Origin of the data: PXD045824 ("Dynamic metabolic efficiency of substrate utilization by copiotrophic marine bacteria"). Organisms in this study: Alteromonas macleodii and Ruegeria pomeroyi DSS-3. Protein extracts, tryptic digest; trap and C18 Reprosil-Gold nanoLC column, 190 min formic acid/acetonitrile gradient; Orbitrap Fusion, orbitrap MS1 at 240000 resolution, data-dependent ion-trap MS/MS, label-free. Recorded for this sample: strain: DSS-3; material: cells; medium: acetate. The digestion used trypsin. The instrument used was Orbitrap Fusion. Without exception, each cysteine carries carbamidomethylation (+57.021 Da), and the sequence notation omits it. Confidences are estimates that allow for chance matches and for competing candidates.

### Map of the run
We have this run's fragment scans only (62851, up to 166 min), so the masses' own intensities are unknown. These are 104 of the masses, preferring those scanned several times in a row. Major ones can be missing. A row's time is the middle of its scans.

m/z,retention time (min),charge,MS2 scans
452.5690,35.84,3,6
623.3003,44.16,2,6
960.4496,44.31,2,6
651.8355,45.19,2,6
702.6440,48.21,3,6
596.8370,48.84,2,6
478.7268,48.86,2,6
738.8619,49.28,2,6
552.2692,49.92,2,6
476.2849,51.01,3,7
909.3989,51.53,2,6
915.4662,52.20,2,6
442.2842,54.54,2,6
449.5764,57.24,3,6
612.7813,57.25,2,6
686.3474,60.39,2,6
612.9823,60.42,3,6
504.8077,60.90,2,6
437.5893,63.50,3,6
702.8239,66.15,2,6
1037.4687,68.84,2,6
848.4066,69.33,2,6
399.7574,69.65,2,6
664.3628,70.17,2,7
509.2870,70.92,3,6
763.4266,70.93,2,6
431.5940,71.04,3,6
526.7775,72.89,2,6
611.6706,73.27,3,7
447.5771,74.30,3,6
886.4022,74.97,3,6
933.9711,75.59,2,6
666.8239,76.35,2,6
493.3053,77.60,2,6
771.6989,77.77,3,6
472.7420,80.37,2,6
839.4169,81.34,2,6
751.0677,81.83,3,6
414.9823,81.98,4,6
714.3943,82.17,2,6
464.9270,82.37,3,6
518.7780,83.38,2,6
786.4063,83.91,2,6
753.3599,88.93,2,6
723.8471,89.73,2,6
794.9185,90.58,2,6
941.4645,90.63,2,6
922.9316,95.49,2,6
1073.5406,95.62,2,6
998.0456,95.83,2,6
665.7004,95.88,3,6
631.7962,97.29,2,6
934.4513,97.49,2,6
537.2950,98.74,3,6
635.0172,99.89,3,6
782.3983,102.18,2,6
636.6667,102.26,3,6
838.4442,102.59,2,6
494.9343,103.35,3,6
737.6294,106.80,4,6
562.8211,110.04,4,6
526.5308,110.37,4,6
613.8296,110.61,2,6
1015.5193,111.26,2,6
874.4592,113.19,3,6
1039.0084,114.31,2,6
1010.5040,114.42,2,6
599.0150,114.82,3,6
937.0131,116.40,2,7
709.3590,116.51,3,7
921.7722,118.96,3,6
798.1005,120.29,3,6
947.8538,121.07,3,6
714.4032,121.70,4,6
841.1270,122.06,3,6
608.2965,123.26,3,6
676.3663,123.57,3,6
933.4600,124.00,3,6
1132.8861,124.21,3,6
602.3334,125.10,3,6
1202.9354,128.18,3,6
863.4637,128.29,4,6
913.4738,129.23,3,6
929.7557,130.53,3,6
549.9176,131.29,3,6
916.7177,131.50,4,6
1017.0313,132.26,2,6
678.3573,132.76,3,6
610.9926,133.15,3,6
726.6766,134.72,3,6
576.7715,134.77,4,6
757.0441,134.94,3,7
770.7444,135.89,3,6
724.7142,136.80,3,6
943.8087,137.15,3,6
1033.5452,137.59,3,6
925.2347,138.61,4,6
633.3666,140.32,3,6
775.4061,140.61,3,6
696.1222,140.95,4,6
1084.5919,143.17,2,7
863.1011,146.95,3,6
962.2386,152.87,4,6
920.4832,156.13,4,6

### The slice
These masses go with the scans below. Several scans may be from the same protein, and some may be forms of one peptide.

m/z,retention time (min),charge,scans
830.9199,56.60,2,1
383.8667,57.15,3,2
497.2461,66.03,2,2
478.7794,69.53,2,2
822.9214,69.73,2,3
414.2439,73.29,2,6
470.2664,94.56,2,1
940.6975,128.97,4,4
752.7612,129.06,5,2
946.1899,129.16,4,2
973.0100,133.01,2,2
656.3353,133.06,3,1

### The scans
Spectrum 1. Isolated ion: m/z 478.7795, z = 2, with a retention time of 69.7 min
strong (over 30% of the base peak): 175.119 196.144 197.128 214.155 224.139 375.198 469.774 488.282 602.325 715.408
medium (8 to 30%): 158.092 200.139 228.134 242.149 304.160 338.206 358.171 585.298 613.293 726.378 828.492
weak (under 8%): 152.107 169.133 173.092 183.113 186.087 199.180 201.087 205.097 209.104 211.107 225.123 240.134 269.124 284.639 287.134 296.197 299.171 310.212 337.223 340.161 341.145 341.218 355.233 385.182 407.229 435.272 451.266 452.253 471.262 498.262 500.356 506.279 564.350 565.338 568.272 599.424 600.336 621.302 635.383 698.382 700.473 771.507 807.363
Interpretation: QLINIAER [high]
From: C4-dicarboxylate transport transcriptional regulatory protein DctD (dctD-1, Q5LS76)
Ions assigned:
m/z 715.408: y_6
m/z 602.325: y_5
m/z 375.198: y_3
m/z 469.774: precursor-H2O²⁺
m/z 175.119: y_1
m/z 224.139: b_2-H2O
m/z 214.155: a_2
m/z 488.282: y_4
m/z 228.134: internal-IN
m/z 585.298: y_5-NH3
m/z 242.149: b_2
m/z 828.492: y_7
m/z 304.160: y_2
m/z 358.171: y_3-NH3
m/z 200.139: internal-IN-CO
m/z 158.092: y_1-NH3
m/z 338.206: b_3-NH3
m/z 451.266: b_4-H2O
m/z 337.223: b_3-H2O
m/z 225.123: b_2-NH3
m/z 287.134: y_2-NH3
m/z 698.382: y_6-NH3
m/z 341.218: internal-LIN
m/z 355.233: b_3
m/z 201.087: internal-AE
m/z 452.253: b_4-NH3
m/z 564.350: b_5-H2O
m/z 299.171: internal-NIA
m/z 565.338: b_5-NH3
m/z 635.383: b_6-H2O
m/z 173.092: internal-AE-CO

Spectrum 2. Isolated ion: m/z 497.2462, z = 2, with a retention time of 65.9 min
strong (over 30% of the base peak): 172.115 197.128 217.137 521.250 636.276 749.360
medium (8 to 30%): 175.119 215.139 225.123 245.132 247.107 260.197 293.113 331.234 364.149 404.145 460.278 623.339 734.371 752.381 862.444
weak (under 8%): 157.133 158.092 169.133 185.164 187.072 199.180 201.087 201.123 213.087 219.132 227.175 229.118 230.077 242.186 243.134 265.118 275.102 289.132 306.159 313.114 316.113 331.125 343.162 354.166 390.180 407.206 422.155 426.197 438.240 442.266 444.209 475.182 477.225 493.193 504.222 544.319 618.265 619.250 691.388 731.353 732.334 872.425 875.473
Interpretation: MLIDNTMR [high]
From: C4-dicarboxylate transport transcriptional regulatory protein DctD (dctD-1, Q5LS76)
Ions assigned:
m/z 217.137: a_2
m/z 749.360: y_6
m/z 636.276: y_5
m/z 521.250: y_4
m/z 245.132: b_2
m/z 862.444: y_7
m/z 175.119: y_1
m/z 199.180: internal-LI-CO
m/z 504.222: y_4-NH3
m/z 619.250: y_5-NH3
m/z 289.132: y_2-NH3
m/z 407.206: y_3
m/z 306.159: y_2
m/z 158.092: y_1-NH3
m/z 732.334: y_6-NH3
m/z 331.125: internal-DNT
m/z 390.180: y_3-NH3
m/z 731.353: y_6-H2O
m/z 229.118: internal-ID
m/z 444.209: internal-IDNT
m/z 201.123: internal-ID-CO
m/z 313.114: internal-DNT-H2O
m/z 230.077: internal-DN
m/z 343.162: internal-IDN
m/z 618.265: y_5-H2O
m/z 227.175: internal-LI

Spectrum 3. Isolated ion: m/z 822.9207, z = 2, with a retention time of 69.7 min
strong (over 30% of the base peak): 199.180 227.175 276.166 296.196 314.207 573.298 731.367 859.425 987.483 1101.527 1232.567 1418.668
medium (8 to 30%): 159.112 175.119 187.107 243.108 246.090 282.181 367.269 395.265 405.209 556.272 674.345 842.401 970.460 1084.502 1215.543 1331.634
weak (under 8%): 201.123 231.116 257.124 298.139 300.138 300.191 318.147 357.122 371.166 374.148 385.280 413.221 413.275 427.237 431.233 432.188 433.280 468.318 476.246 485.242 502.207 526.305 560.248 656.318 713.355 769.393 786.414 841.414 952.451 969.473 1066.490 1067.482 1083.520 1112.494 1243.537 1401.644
Interpretation: LLSVMNQQGTPAETR [high]
From: C4-dicarboxylate transport transcriptional regulatory protein DctD (dctD-1, Q5LS76)
Ions assigned:
m/z 573.298: y_5
m/z 731.367: y_7
m/z 1101.527: y_10
m/z 1232.567: y_11
m/z 296.196: b_3-H2O
m/z 859.425: y_8
m/z 276.166: y_2
m/z 227.175: b_2
m/z 199.180: a_2
m/z 1418.668: y_13
m/z 987.483: y_9
m/z 314.207: b_3
m/z 395.265: b_4-H2O
m/z 674.345: y_6
m/z 842.401: y_8-NH3
m/z 970.460: y_9-NH3
m/z 159.112: internal-SV-CO
m/z 1084.502: y_10-NH3
m/z 175.119: y_1
m/z 1331.634: y_12
m/z 1215.543: y_11-NH3
m/z 405.209: y_3
m/z 556.272: y_5-NH3
m/z 187.107: internal-SV
m/z 246.090: internal-MN
m/z 243.108: internal-NQ
m/z 282.181: internal-LSV-H2O
m/z 318.147: internal-SVM
m/z 841.414: y_8-H2O
m/z 374.148: internal-MNQ
m/z 713.355: y_7-H2O
m/z 385.280: a_4
m/z 431.233: internal-LSVM
m/z 1401.644: y_13-NH3
m/z 300.191: internal-LSV
m/z 969.473: y_9-H2O
m/z 413.275: b_4
m/z 476.246: y_4
m/z 298.139: internal-PAE
m/z 201.123: internal-LS
m/z 300.138: internal-SVM-H2O
m/z 485.242: y_9-H2O²⁺
m/z 371.166: internal-NQQ
m/z 786.414: b_7
m/z 432.188: internal-SVMN
m/z 769.393: b_7-NH3
m/z 502.207: internal-MNQQ
m/z 1083.520: y_10-H2O
m/z 526.305: b_5-H2O
m/z 231.116: internal-VM
m/z 257.124: internal-QQ

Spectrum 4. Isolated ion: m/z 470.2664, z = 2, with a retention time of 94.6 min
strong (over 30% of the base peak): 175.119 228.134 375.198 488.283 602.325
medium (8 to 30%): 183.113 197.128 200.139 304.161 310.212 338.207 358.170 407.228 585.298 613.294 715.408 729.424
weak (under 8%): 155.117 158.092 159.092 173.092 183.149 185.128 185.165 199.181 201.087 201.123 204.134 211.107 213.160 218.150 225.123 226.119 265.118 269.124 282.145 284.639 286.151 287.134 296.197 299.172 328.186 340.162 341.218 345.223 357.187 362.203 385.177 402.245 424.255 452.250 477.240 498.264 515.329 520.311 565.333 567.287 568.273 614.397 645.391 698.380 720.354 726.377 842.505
Relative to scan 1, the neutral mass is about 17.03 Da lighter. The peaks in common include scan 1's y_1, y_2, y_3, y_4, y_5 and y_6. Moved by the same mass: scan 1's b_2 to 225.123, b_3 to 338.207.
Interpretation: [Gln->pyro-Glu]-QLINIAER [high]
From: C4-dicarboxylate transport transcriptional regulatory protein DctD (dctD-1, Q5LS76)
Ions assigned:
m/z 375.198: y_3
m/z 602.325: y_5
m/z 175.119: y_1
m/z 488.283: y_4
m/z 228.134: internal-IN
m/z 585.298: y_5-NH3
m/z 197.128: a_2
m/z 304.161: y_2
m/z 200.139: internal-IN-CO
m/z 338.207: b_3
m/z 310.212: a_3
m/z 358.170: y_3-NH3
m/z 715.408: y_6
m/z 452.250: b_4
m/z 158.092: y_1-NH3
m/z 225.123: b_2
m/z 565.333: b_5
m/z 698.380: y_6-NH3
m/z 201.087: internal-AE
m/z 287.134: y_2-NH3
m/z 173.092: internal-AE-CO
m/z 286.151: y_2-H2O
m/z 299.172: internal-NIA
m/z 424.255: a_4
m/z 357.187: y_3-H2O
m/z 341.218: internal-LIN
m/z 185.128: internal-IA

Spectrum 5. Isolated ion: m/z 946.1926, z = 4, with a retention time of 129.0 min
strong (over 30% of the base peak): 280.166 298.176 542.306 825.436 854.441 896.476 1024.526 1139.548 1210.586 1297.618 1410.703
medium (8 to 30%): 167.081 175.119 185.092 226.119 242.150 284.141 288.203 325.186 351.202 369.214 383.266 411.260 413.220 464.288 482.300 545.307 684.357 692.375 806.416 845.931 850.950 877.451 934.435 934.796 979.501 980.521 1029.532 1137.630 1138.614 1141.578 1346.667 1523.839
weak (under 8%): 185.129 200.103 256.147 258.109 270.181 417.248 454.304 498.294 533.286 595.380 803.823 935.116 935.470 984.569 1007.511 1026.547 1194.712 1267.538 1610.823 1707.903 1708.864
Interpretation: LSEQFAEEYGCDAPQVSAQEAAQLLQAPWPGNVR + a sodium ion in place of a proton (+21.982 Da) (site open) [low]
From: C4-dicarboxylate transport transcriptional regulatory protein DctD (dctD-1, Q5LS76), if the peptide is right
Ions assigned:
m/z 825.436: y_7
m/z 1024.526: y_9
m/z 542.306: y_5
m/z 896.476: y_8
m/z 175.119: y_1
m/z 1141.578: y_21²⁺
m/z 979.501: y_18²⁺
m/z 1137.630: y_10
m/z 413.220: y_7²⁺
m/z 325.186: internal-PQV
m/z 1007.511: y_9-NH3

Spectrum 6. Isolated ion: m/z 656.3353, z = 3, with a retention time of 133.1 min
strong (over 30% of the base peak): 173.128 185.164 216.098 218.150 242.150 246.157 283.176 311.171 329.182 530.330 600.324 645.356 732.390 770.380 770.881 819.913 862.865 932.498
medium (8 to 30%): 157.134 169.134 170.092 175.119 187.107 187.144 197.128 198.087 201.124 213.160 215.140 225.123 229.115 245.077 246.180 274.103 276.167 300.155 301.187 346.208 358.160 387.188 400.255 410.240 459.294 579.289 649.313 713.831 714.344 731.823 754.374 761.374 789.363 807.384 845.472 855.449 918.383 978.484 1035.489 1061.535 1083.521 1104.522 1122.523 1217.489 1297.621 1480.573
Interpretation: GGTLVLEDVESLSDALQAK, carrying a sodium ion in place of a proton (+21.982 Da) at an undetermined site [fairly high]
From: C4-dicarboxylate transport transcriptional regulatory protein DctD (dctD-1, Q5LS76)
Ions assigned:
m/z 732.390: y_7
m/z 770.881: y_14²⁺ iso1
m/z 770.380: y_14²⁺
m/z 216.098: b_3
m/z 819.913: y_15²⁺
m/z 329.182: b_4
m/z 218.150: y_2
m/z 311.171: b_4-H2O
m/z 645.356: y_6
m/z 185.164: internal-LV-CO
m/z 530.330: y_5
m/z 932.498: y_9
m/z 242.150: internal-LQ
m/z 807.384: b_8
m/z 1104.522: b_11-H2O
m/z 713.831: y_13²⁺
m/z 213.160: internal-LV
m/z 215.140: internal-TL
m/z 187.144: internal-TL-CO
m/z 198.087: b_3-H2O
m/z 301.187: a_4
m/z 346.208: y_3
m/z 201.124: y_2-NH3
m/z 274.103: internal-SDA
m/z 410.240: b_5-H2O
m/z 197.128: internal-TL-H2O
m/z 300.155: internal-DAL
m/z 459.294: y_4
m/z 1122.523: b_11
m/z 1297.621: y_12
m/z 761.374: y_14-H2O²⁺
m/z 845.472: y_8
m/z 1061.535: y_10
m/z 1035.489: b_10
m/z 649.313: y_12²⁺
m/z 387.188: internal-LSDA

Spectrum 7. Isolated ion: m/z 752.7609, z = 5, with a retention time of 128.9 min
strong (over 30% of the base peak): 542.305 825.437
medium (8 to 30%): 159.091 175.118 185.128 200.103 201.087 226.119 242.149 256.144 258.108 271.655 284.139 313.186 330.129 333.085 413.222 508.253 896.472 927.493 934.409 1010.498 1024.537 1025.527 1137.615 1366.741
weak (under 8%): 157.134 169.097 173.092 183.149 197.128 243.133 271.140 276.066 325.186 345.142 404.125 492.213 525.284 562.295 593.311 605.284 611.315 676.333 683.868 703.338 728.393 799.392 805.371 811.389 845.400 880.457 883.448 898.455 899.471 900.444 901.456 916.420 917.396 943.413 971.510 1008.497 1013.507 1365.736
Interpretation: LSEQFAEEYGCDAPQVSAQEAAQLLQAPWPGNVR [fairly high]
From: C4-dicarboxylate transport transcriptional regulatory protein DctD (dctD-1, Q5LS76)
Ions assigned:
m/z 825.437: y_7
m/z 542.305: y_5
m/z 896.472: y_8
m/z 226.119: internal-PQ
m/z 284.139: internal-PW
m/z 1024.537: y_9
m/z 330.129: internal-AEE
m/z 934.409: b_8
m/z 413.222: y_7²⁺
m/z 201.087: internal-AE
m/z 256.144: internal-PW-CO
m/z 200.103: internal-AQ
m/z 271.655: y_5²⁺
m/z 242.149: internal-QL
m/z 313.186: internal-AQL
m/z 175.118: y_1
m/z 333.085: internal-GCD
m/z 258.108: internal-EQ
m/z 159.091: imm W
m/z 1137.615: y_10
m/z 676.333: b_6
m/z 345.142: internal-SEQ
m/z 805.371: b_7
m/z 728.393: y_6
m/z 525.284: y_5-NH3
m/z 173.092: internal-AE-CO
m/z 325.186: internal-PQV
m/z 917.396: b_8-NH3
m/z 611.315: internal-PQVSAQ
m/z 169.097: internal-AP
m/z 271.140: internal-AAQ
m/z 404.125: internal-GCDA
m/z 880.457: y_16-H2O²⁺
m/z 276.066: internal-CD
m/z 605.284: b_5

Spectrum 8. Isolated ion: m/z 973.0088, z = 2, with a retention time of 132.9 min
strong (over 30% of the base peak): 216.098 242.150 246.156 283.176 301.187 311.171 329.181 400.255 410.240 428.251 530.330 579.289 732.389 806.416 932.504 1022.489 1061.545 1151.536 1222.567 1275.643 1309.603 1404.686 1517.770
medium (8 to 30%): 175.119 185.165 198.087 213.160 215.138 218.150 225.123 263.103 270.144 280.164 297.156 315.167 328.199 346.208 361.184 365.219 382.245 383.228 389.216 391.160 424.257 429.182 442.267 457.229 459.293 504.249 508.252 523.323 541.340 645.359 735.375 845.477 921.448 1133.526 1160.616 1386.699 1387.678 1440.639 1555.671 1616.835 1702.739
Compared with scan 6, this peptide measures about 21.98 Da lighter. The peaks in common include that scan's y_3, y_4, y_5, y_6, y_7, y_8, y_9 and y_10. Shifted by that mass: scan 6's y_12 to 1275.643.
Interpretation: GGTLVLEDVESLSDALQAK [high]
From: C4-dicarboxylate transport transcriptional regulatory protein DctD (dctD-1, Q5LS76)
Ions assigned:
m/z 329.181: b_4
m/z 1517.770: y_14
m/z 311.171: b_4-H2O
m/z 1061.545: y_10
m/z 1404.686: y_13
m/z 1275.643: y_12
m/z 932.504: y_9
m/z 428.251: b_5
m/z 732.389: y_7
m/z 216.098: b_3
m/z 530.330: y_5
m/z 410.240: b_5-H2O
m/z 301.187: a_4
m/z 400.255: a_5
m/z 1160.616: y_11
m/z 346.208: y_3
m/z 459.293: y_4
m/z 198.087: b_3-H2O
m/z 213.160: internal-LV
m/z 845.477: y_8
m/z 218.150: y_2
m/z 523.323: b_6-H2O
m/z 328.199: y_3-H2O
m/z 1616.835: y_15
m/z 645.359: y_6
m/z 185.165: internal-LV-CO
m/z 215.138: internal-TL
m/z 457.229: internal-VLED
m/z 442.267: y_4-NH3
m/z 541.340: b_6
Probable second peptide in the scan: LQFDMSAETDAGVAFDAR (2+, m/z 972.44): y_1 175.119, b_2 242.150, y_2 246.156, y_3 361.184, b_3 389.216, b_4 504.249, y_4 508.252, y_5 579.289, y_7 735.375, y_8 806.416, y_9 921.448, y_10 1022.489, y_11 1151.536, y_12 1222.567, y_13 1309.603, y_14 1440.639, y_15 1555.671, y_16 1702.739

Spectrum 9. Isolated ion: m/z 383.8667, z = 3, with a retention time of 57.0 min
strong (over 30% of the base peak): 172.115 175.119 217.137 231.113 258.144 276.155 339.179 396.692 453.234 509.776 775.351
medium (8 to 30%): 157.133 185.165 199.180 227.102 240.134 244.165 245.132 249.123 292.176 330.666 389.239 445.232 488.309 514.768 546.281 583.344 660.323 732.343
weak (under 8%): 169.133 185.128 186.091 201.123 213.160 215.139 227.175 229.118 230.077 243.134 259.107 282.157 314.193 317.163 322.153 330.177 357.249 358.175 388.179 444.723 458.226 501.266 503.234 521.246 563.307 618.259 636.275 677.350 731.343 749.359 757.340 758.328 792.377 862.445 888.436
Compared with scan 2, the neutral mass is about 156.10 Da heavier. Shared peaks include scan 2's b_2 and y_1. Shifted by that mass: that scan's y_3 to 563.307 (y_4 here), y_4 to 677.350 (y_5 here), y_5 to 792.377 (y_6 here).
Interpretation: MLIDNTMRR [high]
From: C4-dicarboxylate transport transcriptional regulatory protein DctD (dctD-1, Q5LS76)
Ions assigned:
m/z 453.234: y_7²⁺
m/z 339.179: y_5²⁺
m/z 217.137: a_2
m/z 509.776: y_8²⁺
m/z 175.119: y_1
m/z 775.351: y_6-NH3
m/z 396.692: y_6²⁺
m/z 199.180: internal-LI-CO
m/z 660.323: y_5-NH3
m/z 330.666: y_5-NH3²⁺
m/z 445.232: y_3-NH3
m/z 546.281: y_4-NH3
m/z 245.132: b_2
m/z 792.377: y_6
m/z 330.177: y_5-H2O²⁺
m/z 229.118: internal-ID
m/z 201.123: internal-ID-CO
m/z 388.179: y_6-NH3²⁺
m/z 314.193: y_2-NH3
m/z 888.436: y_7-NH3
m/z 444.723: y_7-NH3²⁺
m/z 677.350: y_5
m/z 227.175: internal-LI
m/z 282.157: y_4²⁺
m/z 501.266: y_8-NH3²⁺
m/z 563.307: y_4
m/z 230.077: internal-DN

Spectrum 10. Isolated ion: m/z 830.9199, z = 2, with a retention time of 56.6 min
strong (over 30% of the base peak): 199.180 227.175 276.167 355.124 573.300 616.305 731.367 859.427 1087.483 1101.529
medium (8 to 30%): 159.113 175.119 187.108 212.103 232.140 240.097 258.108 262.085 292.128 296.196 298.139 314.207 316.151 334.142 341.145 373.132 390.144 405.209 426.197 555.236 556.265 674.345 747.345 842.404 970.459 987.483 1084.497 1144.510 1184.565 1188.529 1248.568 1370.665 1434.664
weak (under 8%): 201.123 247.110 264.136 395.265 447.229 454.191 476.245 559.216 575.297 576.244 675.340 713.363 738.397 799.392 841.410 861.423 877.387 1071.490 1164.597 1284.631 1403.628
Against scan 3, this peptide measures about 16.00 Da heavier. Recurring here: that scan's y_1, y_2, y_3, y_4, y_5, y_7, y_8 and y_10. Shifted by that mass: scan 3's y_11 to 1248.568, y_13 to 1434.664.
Interpretation: LLSVM[Oxidation]NQQGTPAETR [high]
From: C4-dicarboxylate transport transcriptional regulatory protein DctD (dctD-1, Q5LS76)
Ions assigned:
m/z 573.300: y_5
m/z 731.367: y_7
m/z 276.167: y_2
m/z 859.427: y_8
m/z 1101.529: y_10
m/z 199.180: a_2
m/z 227.175: b_2
m/z 296.196: b_3-H2O
m/z 175.119: y_1
m/z 1184.565: y_11-CH4SO
m/z 314.207: b_3
m/z 1248.568: y_11
m/z 187.108: internal-SV
m/z 842.404: y_8-NH3
m/z 262.085: internal-M[Oxidation]N
m/z 1370.665: y_13-CH4SO
m/z 1084.497: y_10-NH3
m/z 405.209: y_3
m/z 334.142: internal-SVM[Oxidation]
m/z 970.459: b_9-NH3
m/z 390.144: internal-M[Oxidation]NQ
m/z 159.113: internal-SV-CO
m/z 298.139: internal-PAE
m/z 1434.664: y_13
m/z 201.123: internal-LS
m/z 395.265: b_4-H2O
m/z 841.410: y_8-H2O
m/z 447.229: internal-LSVM[Oxidation]
m/z 713.363: y_7-H2O
m/z 476.245: y_4
m/z 247.110: internal-VM[Oxidation]
Probable second peptide in the scan: EQDVTPNEMPGTEGR (2+, m/z 830.37): y_2 232.140, b_2 258.108, y_6 616.305, y_7 747.345, y_10 1087.483, y_11 1188.529

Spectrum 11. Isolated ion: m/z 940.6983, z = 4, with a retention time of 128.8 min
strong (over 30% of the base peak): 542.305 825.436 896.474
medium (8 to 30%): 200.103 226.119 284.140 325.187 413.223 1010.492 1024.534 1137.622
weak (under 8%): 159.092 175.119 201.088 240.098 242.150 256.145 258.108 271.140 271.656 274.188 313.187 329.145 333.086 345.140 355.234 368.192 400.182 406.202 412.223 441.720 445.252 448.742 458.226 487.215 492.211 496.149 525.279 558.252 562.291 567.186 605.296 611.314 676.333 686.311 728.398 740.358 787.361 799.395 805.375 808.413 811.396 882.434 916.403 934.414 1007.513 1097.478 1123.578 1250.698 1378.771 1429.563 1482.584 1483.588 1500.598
Same neutral mass as scan 7, at another charge and at about the same time. Shared peaks include scan 7's y_1, y_5, y_5²⁺, y_7, y_7²⁺, y_8, y_9 and y_10.
Interpretation: LSEQFAEEYGCDAPQVSAQEAAQLLQAPWPGNVR [high]
From: C4-dicarboxylate transport transcriptional regulatory protein DctD (dctD-1, Q5LS76)
Ions assigned:
m/z 825.436: y_7
m/z 542.305: y_5
m/z 896.474: y_8
m/z 1024.534: y_9
m/z 226.119: internal-PQ
m/z 1137.622: y_10
m/z 284.140: internal-PW
m/z 325.187: internal-PQV
m/z 200.103: internal-AQ
m/z 413.223: y_7²⁺
m/z 1500.598: b_13
m/z 525.279: y_5-NH3
m/z 934.414: b_8
m/z 242.150: internal-QL
m/z 256.145: internal-PW-CO
m/z 1097.478: b_9
m/z 1007.513: y_9-NH3
m/z 271.656: y_5²⁺
m/z 258.108: internal-EQ
m/z 1250.698: y_11
m/z 345.140: internal-SEQ
m/z 175.119: y_1
m/z 333.086: internal-GCD
m/z 605.296: b_5
m/z 805.375: b_7
m/z 496.149: internal-YGCD
m/z 458.226: b_4
m/z 676.333: b_6
m/z 313.187: internal-AQL
m/z 611.314: internal-PQVSAQ
m/z 400.182: internal-AQEA
m/z 329.145: internal-AQE
m/z 445.252: y_4
m/z 787.361: b_7-H2O
m/z 808.413: y_7-NH3
m/z 271.140: internal-AAQ
m/z 355.234: internal-QLL
m/z 412.223: internal-PQVS
m/z 1378.771: y_12
m/z 368.192: internal-PGNV
m/z 1483.588: b_13-H2O iso1
m/z 1429.563: b_12
m/z 201.088: internal-AE
m/z 159.092: imm W
m/z 274.188: y_2
m/z 492.211: internal-SEQF
m/z 240.098: internal-EQ-H2O
m/z 1482.584: b_13-H2O
m/z 448.742: y_8²⁺
m/z 916.403: b_8-H2O

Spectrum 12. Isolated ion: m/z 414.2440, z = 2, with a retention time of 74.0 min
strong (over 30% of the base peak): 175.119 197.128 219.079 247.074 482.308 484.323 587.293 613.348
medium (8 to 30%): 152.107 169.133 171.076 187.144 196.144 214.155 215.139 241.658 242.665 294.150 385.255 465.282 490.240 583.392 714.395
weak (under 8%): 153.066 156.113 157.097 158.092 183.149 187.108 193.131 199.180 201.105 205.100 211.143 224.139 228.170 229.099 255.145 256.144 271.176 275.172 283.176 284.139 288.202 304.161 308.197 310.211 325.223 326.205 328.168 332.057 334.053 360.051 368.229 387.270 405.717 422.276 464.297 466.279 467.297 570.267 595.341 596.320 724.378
Interpretation: LTMPPLR [high]
From: C4-dicarboxylate transport transcriptional regulatory protein DctD (dctD-1, Q5LS76)
Ions assigned:
m/z 482.308: y_4
m/z 613.348: y_5
m/z 175.119: y_1
m/z 197.128: b_2-H2O
m/z 385.255: y_3
m/z 187.144: a_2
m/z 241.658: y_4²⁺
m/z 714.395: y_6
m/z 215.139: b_2
m/z 465.282: y_4-NH3
m/z 271.176: y_2-NH3
m/z 288.202: y_2
m/z 368.229: y_3-NH3
m/z 158.092: y_1-NH3
m/z 464.297: y_4-H2O
m/z 211.143: internal-PL
m/z 183.149: internal-PL-CO
m/z 201.105: internal-MP-CO
m/z 596.320: y_5-NH3
m/z 328.168: b_3-H2O
m/z 229.099: internal-MP
m/z 308.197: internal-PPL

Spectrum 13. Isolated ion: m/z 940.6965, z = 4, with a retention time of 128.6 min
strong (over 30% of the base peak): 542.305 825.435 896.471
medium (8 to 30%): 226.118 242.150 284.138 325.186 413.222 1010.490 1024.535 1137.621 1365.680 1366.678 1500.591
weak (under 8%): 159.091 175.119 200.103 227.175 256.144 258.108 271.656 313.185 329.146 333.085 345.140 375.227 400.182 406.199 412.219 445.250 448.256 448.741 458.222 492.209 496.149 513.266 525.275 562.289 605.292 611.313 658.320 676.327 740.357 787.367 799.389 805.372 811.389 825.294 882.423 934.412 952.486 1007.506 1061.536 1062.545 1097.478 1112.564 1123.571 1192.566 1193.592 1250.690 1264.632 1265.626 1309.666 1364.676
Same precursor as scan 11 and at about the same time. Recurring here: that scan's y_5²⁺, y_7, y_7²⁺, y_8, y_8²⁺, y_9, y_10 and y_11.
Interpretation: LSEQFAEEYGCDAPQVSAQEAAQLLQAPWPGNVR [fairly high]
From: C4-dicarboxylate transport transcriptional regulatory protein DctD (dctD-1, Q5LS76)
Ions assigned:
m/z 825.435: y_7
m/z 542.305: y_5
m/z 896.471: y_8
m/z 1024.535: y_9
m/z 226.118: internal-PQ
m/z 1137.621: y_10
m/z 325.186: internal-PQV
m/z 413.222: y_7²⁺
m/z 284.138: internal-PW
m/z 242.150: internal-QL
m/z 1500.591: b_13
m/z 934.412: b_8
m/z 175.119: y_1
m/z 400.182: internal-AQEA
m/z 525.275: y_5-NH3
m/z 200.103: internal-AQ
m/z 258.108: internal-EQ
m/z 458.222: b_4
m/z 256.144: internal-PW-CO
m/z 1250.690: y_11
m/z 313.185: internal-AQL
m/z 445.250: y_4
m/z 333.085: internal-GCD
m/z 1007.506: y_9-NH3
m/z 496.149: internal-YGCD
m/z 1097.478: b_9
m/z 605.292: b_5
m/z 676.327: b_6
m/z 227.175: internal-LL
m/z 787.367: b_7-H2O
m/z 271.656: y_5²⁺
m/z 345.140: internal-SEQ
m/z 805.372: b_7
m/z 329.146: internal-AQE
m/z 658.320: b_6-H2O
m/z 611.313: internal-PQVSAQ
m/z 412.219: internal-PQVS
m/z 448.741: y_8²⁺
m/z 159.091: imm W
m/z 492.209: internal-SEQF

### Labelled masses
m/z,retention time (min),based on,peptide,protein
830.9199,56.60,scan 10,LLSVM[Oxidation]NQQGTPAETR,dctD-1
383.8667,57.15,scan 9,MLIDNTMRR,dctD-1
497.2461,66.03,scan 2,MLIDNTMR,dctD-1
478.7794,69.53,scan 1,QLINIAER,dctD-1
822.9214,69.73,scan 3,LLSVMNQQGTPAETR,dctD-1
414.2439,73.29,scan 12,LTMPPLR,dctD-1
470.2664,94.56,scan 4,[Gln->pyro-Glu]-QLINIAER,dctD-1
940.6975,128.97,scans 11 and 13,LSEQFAEEYGCDAPQVSAQEAAQLLQAPWPGNVR,dctD-1
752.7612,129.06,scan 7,LSEQFAEEYGCDAPQVSAQEAAQLLQAPWPGNVR,dctD-1
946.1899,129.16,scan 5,"LSEQFAEEYGCDAPQVSAQEAAQLLQAPWPGNVR and a sodium ion in place of a proton (+21.982 Da), position not fixed by the fragments (only a guess)","dctD-1, if the peptide is right"
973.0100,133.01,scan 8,GGTLVLEDVESLSDALQAK,dctD-1
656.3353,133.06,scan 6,"GGTLVLEDVESLSDALQAK plus a sodium ion in place of a proton (+21.982 Da), site not determined",dctD-1

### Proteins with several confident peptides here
- Scans 1, 2, 3, 4, 6, 7, 8, 9, 10, 11, 12 and 13: 7 peptides of C4-dicarboxylate transport transcriptional regulatory protein DctD (dctD-1, Q5LS76). These scans cover residues 234-267, 298-304, 317-358 and 402-410 of its 444 residues. Scan 5 may belong here too.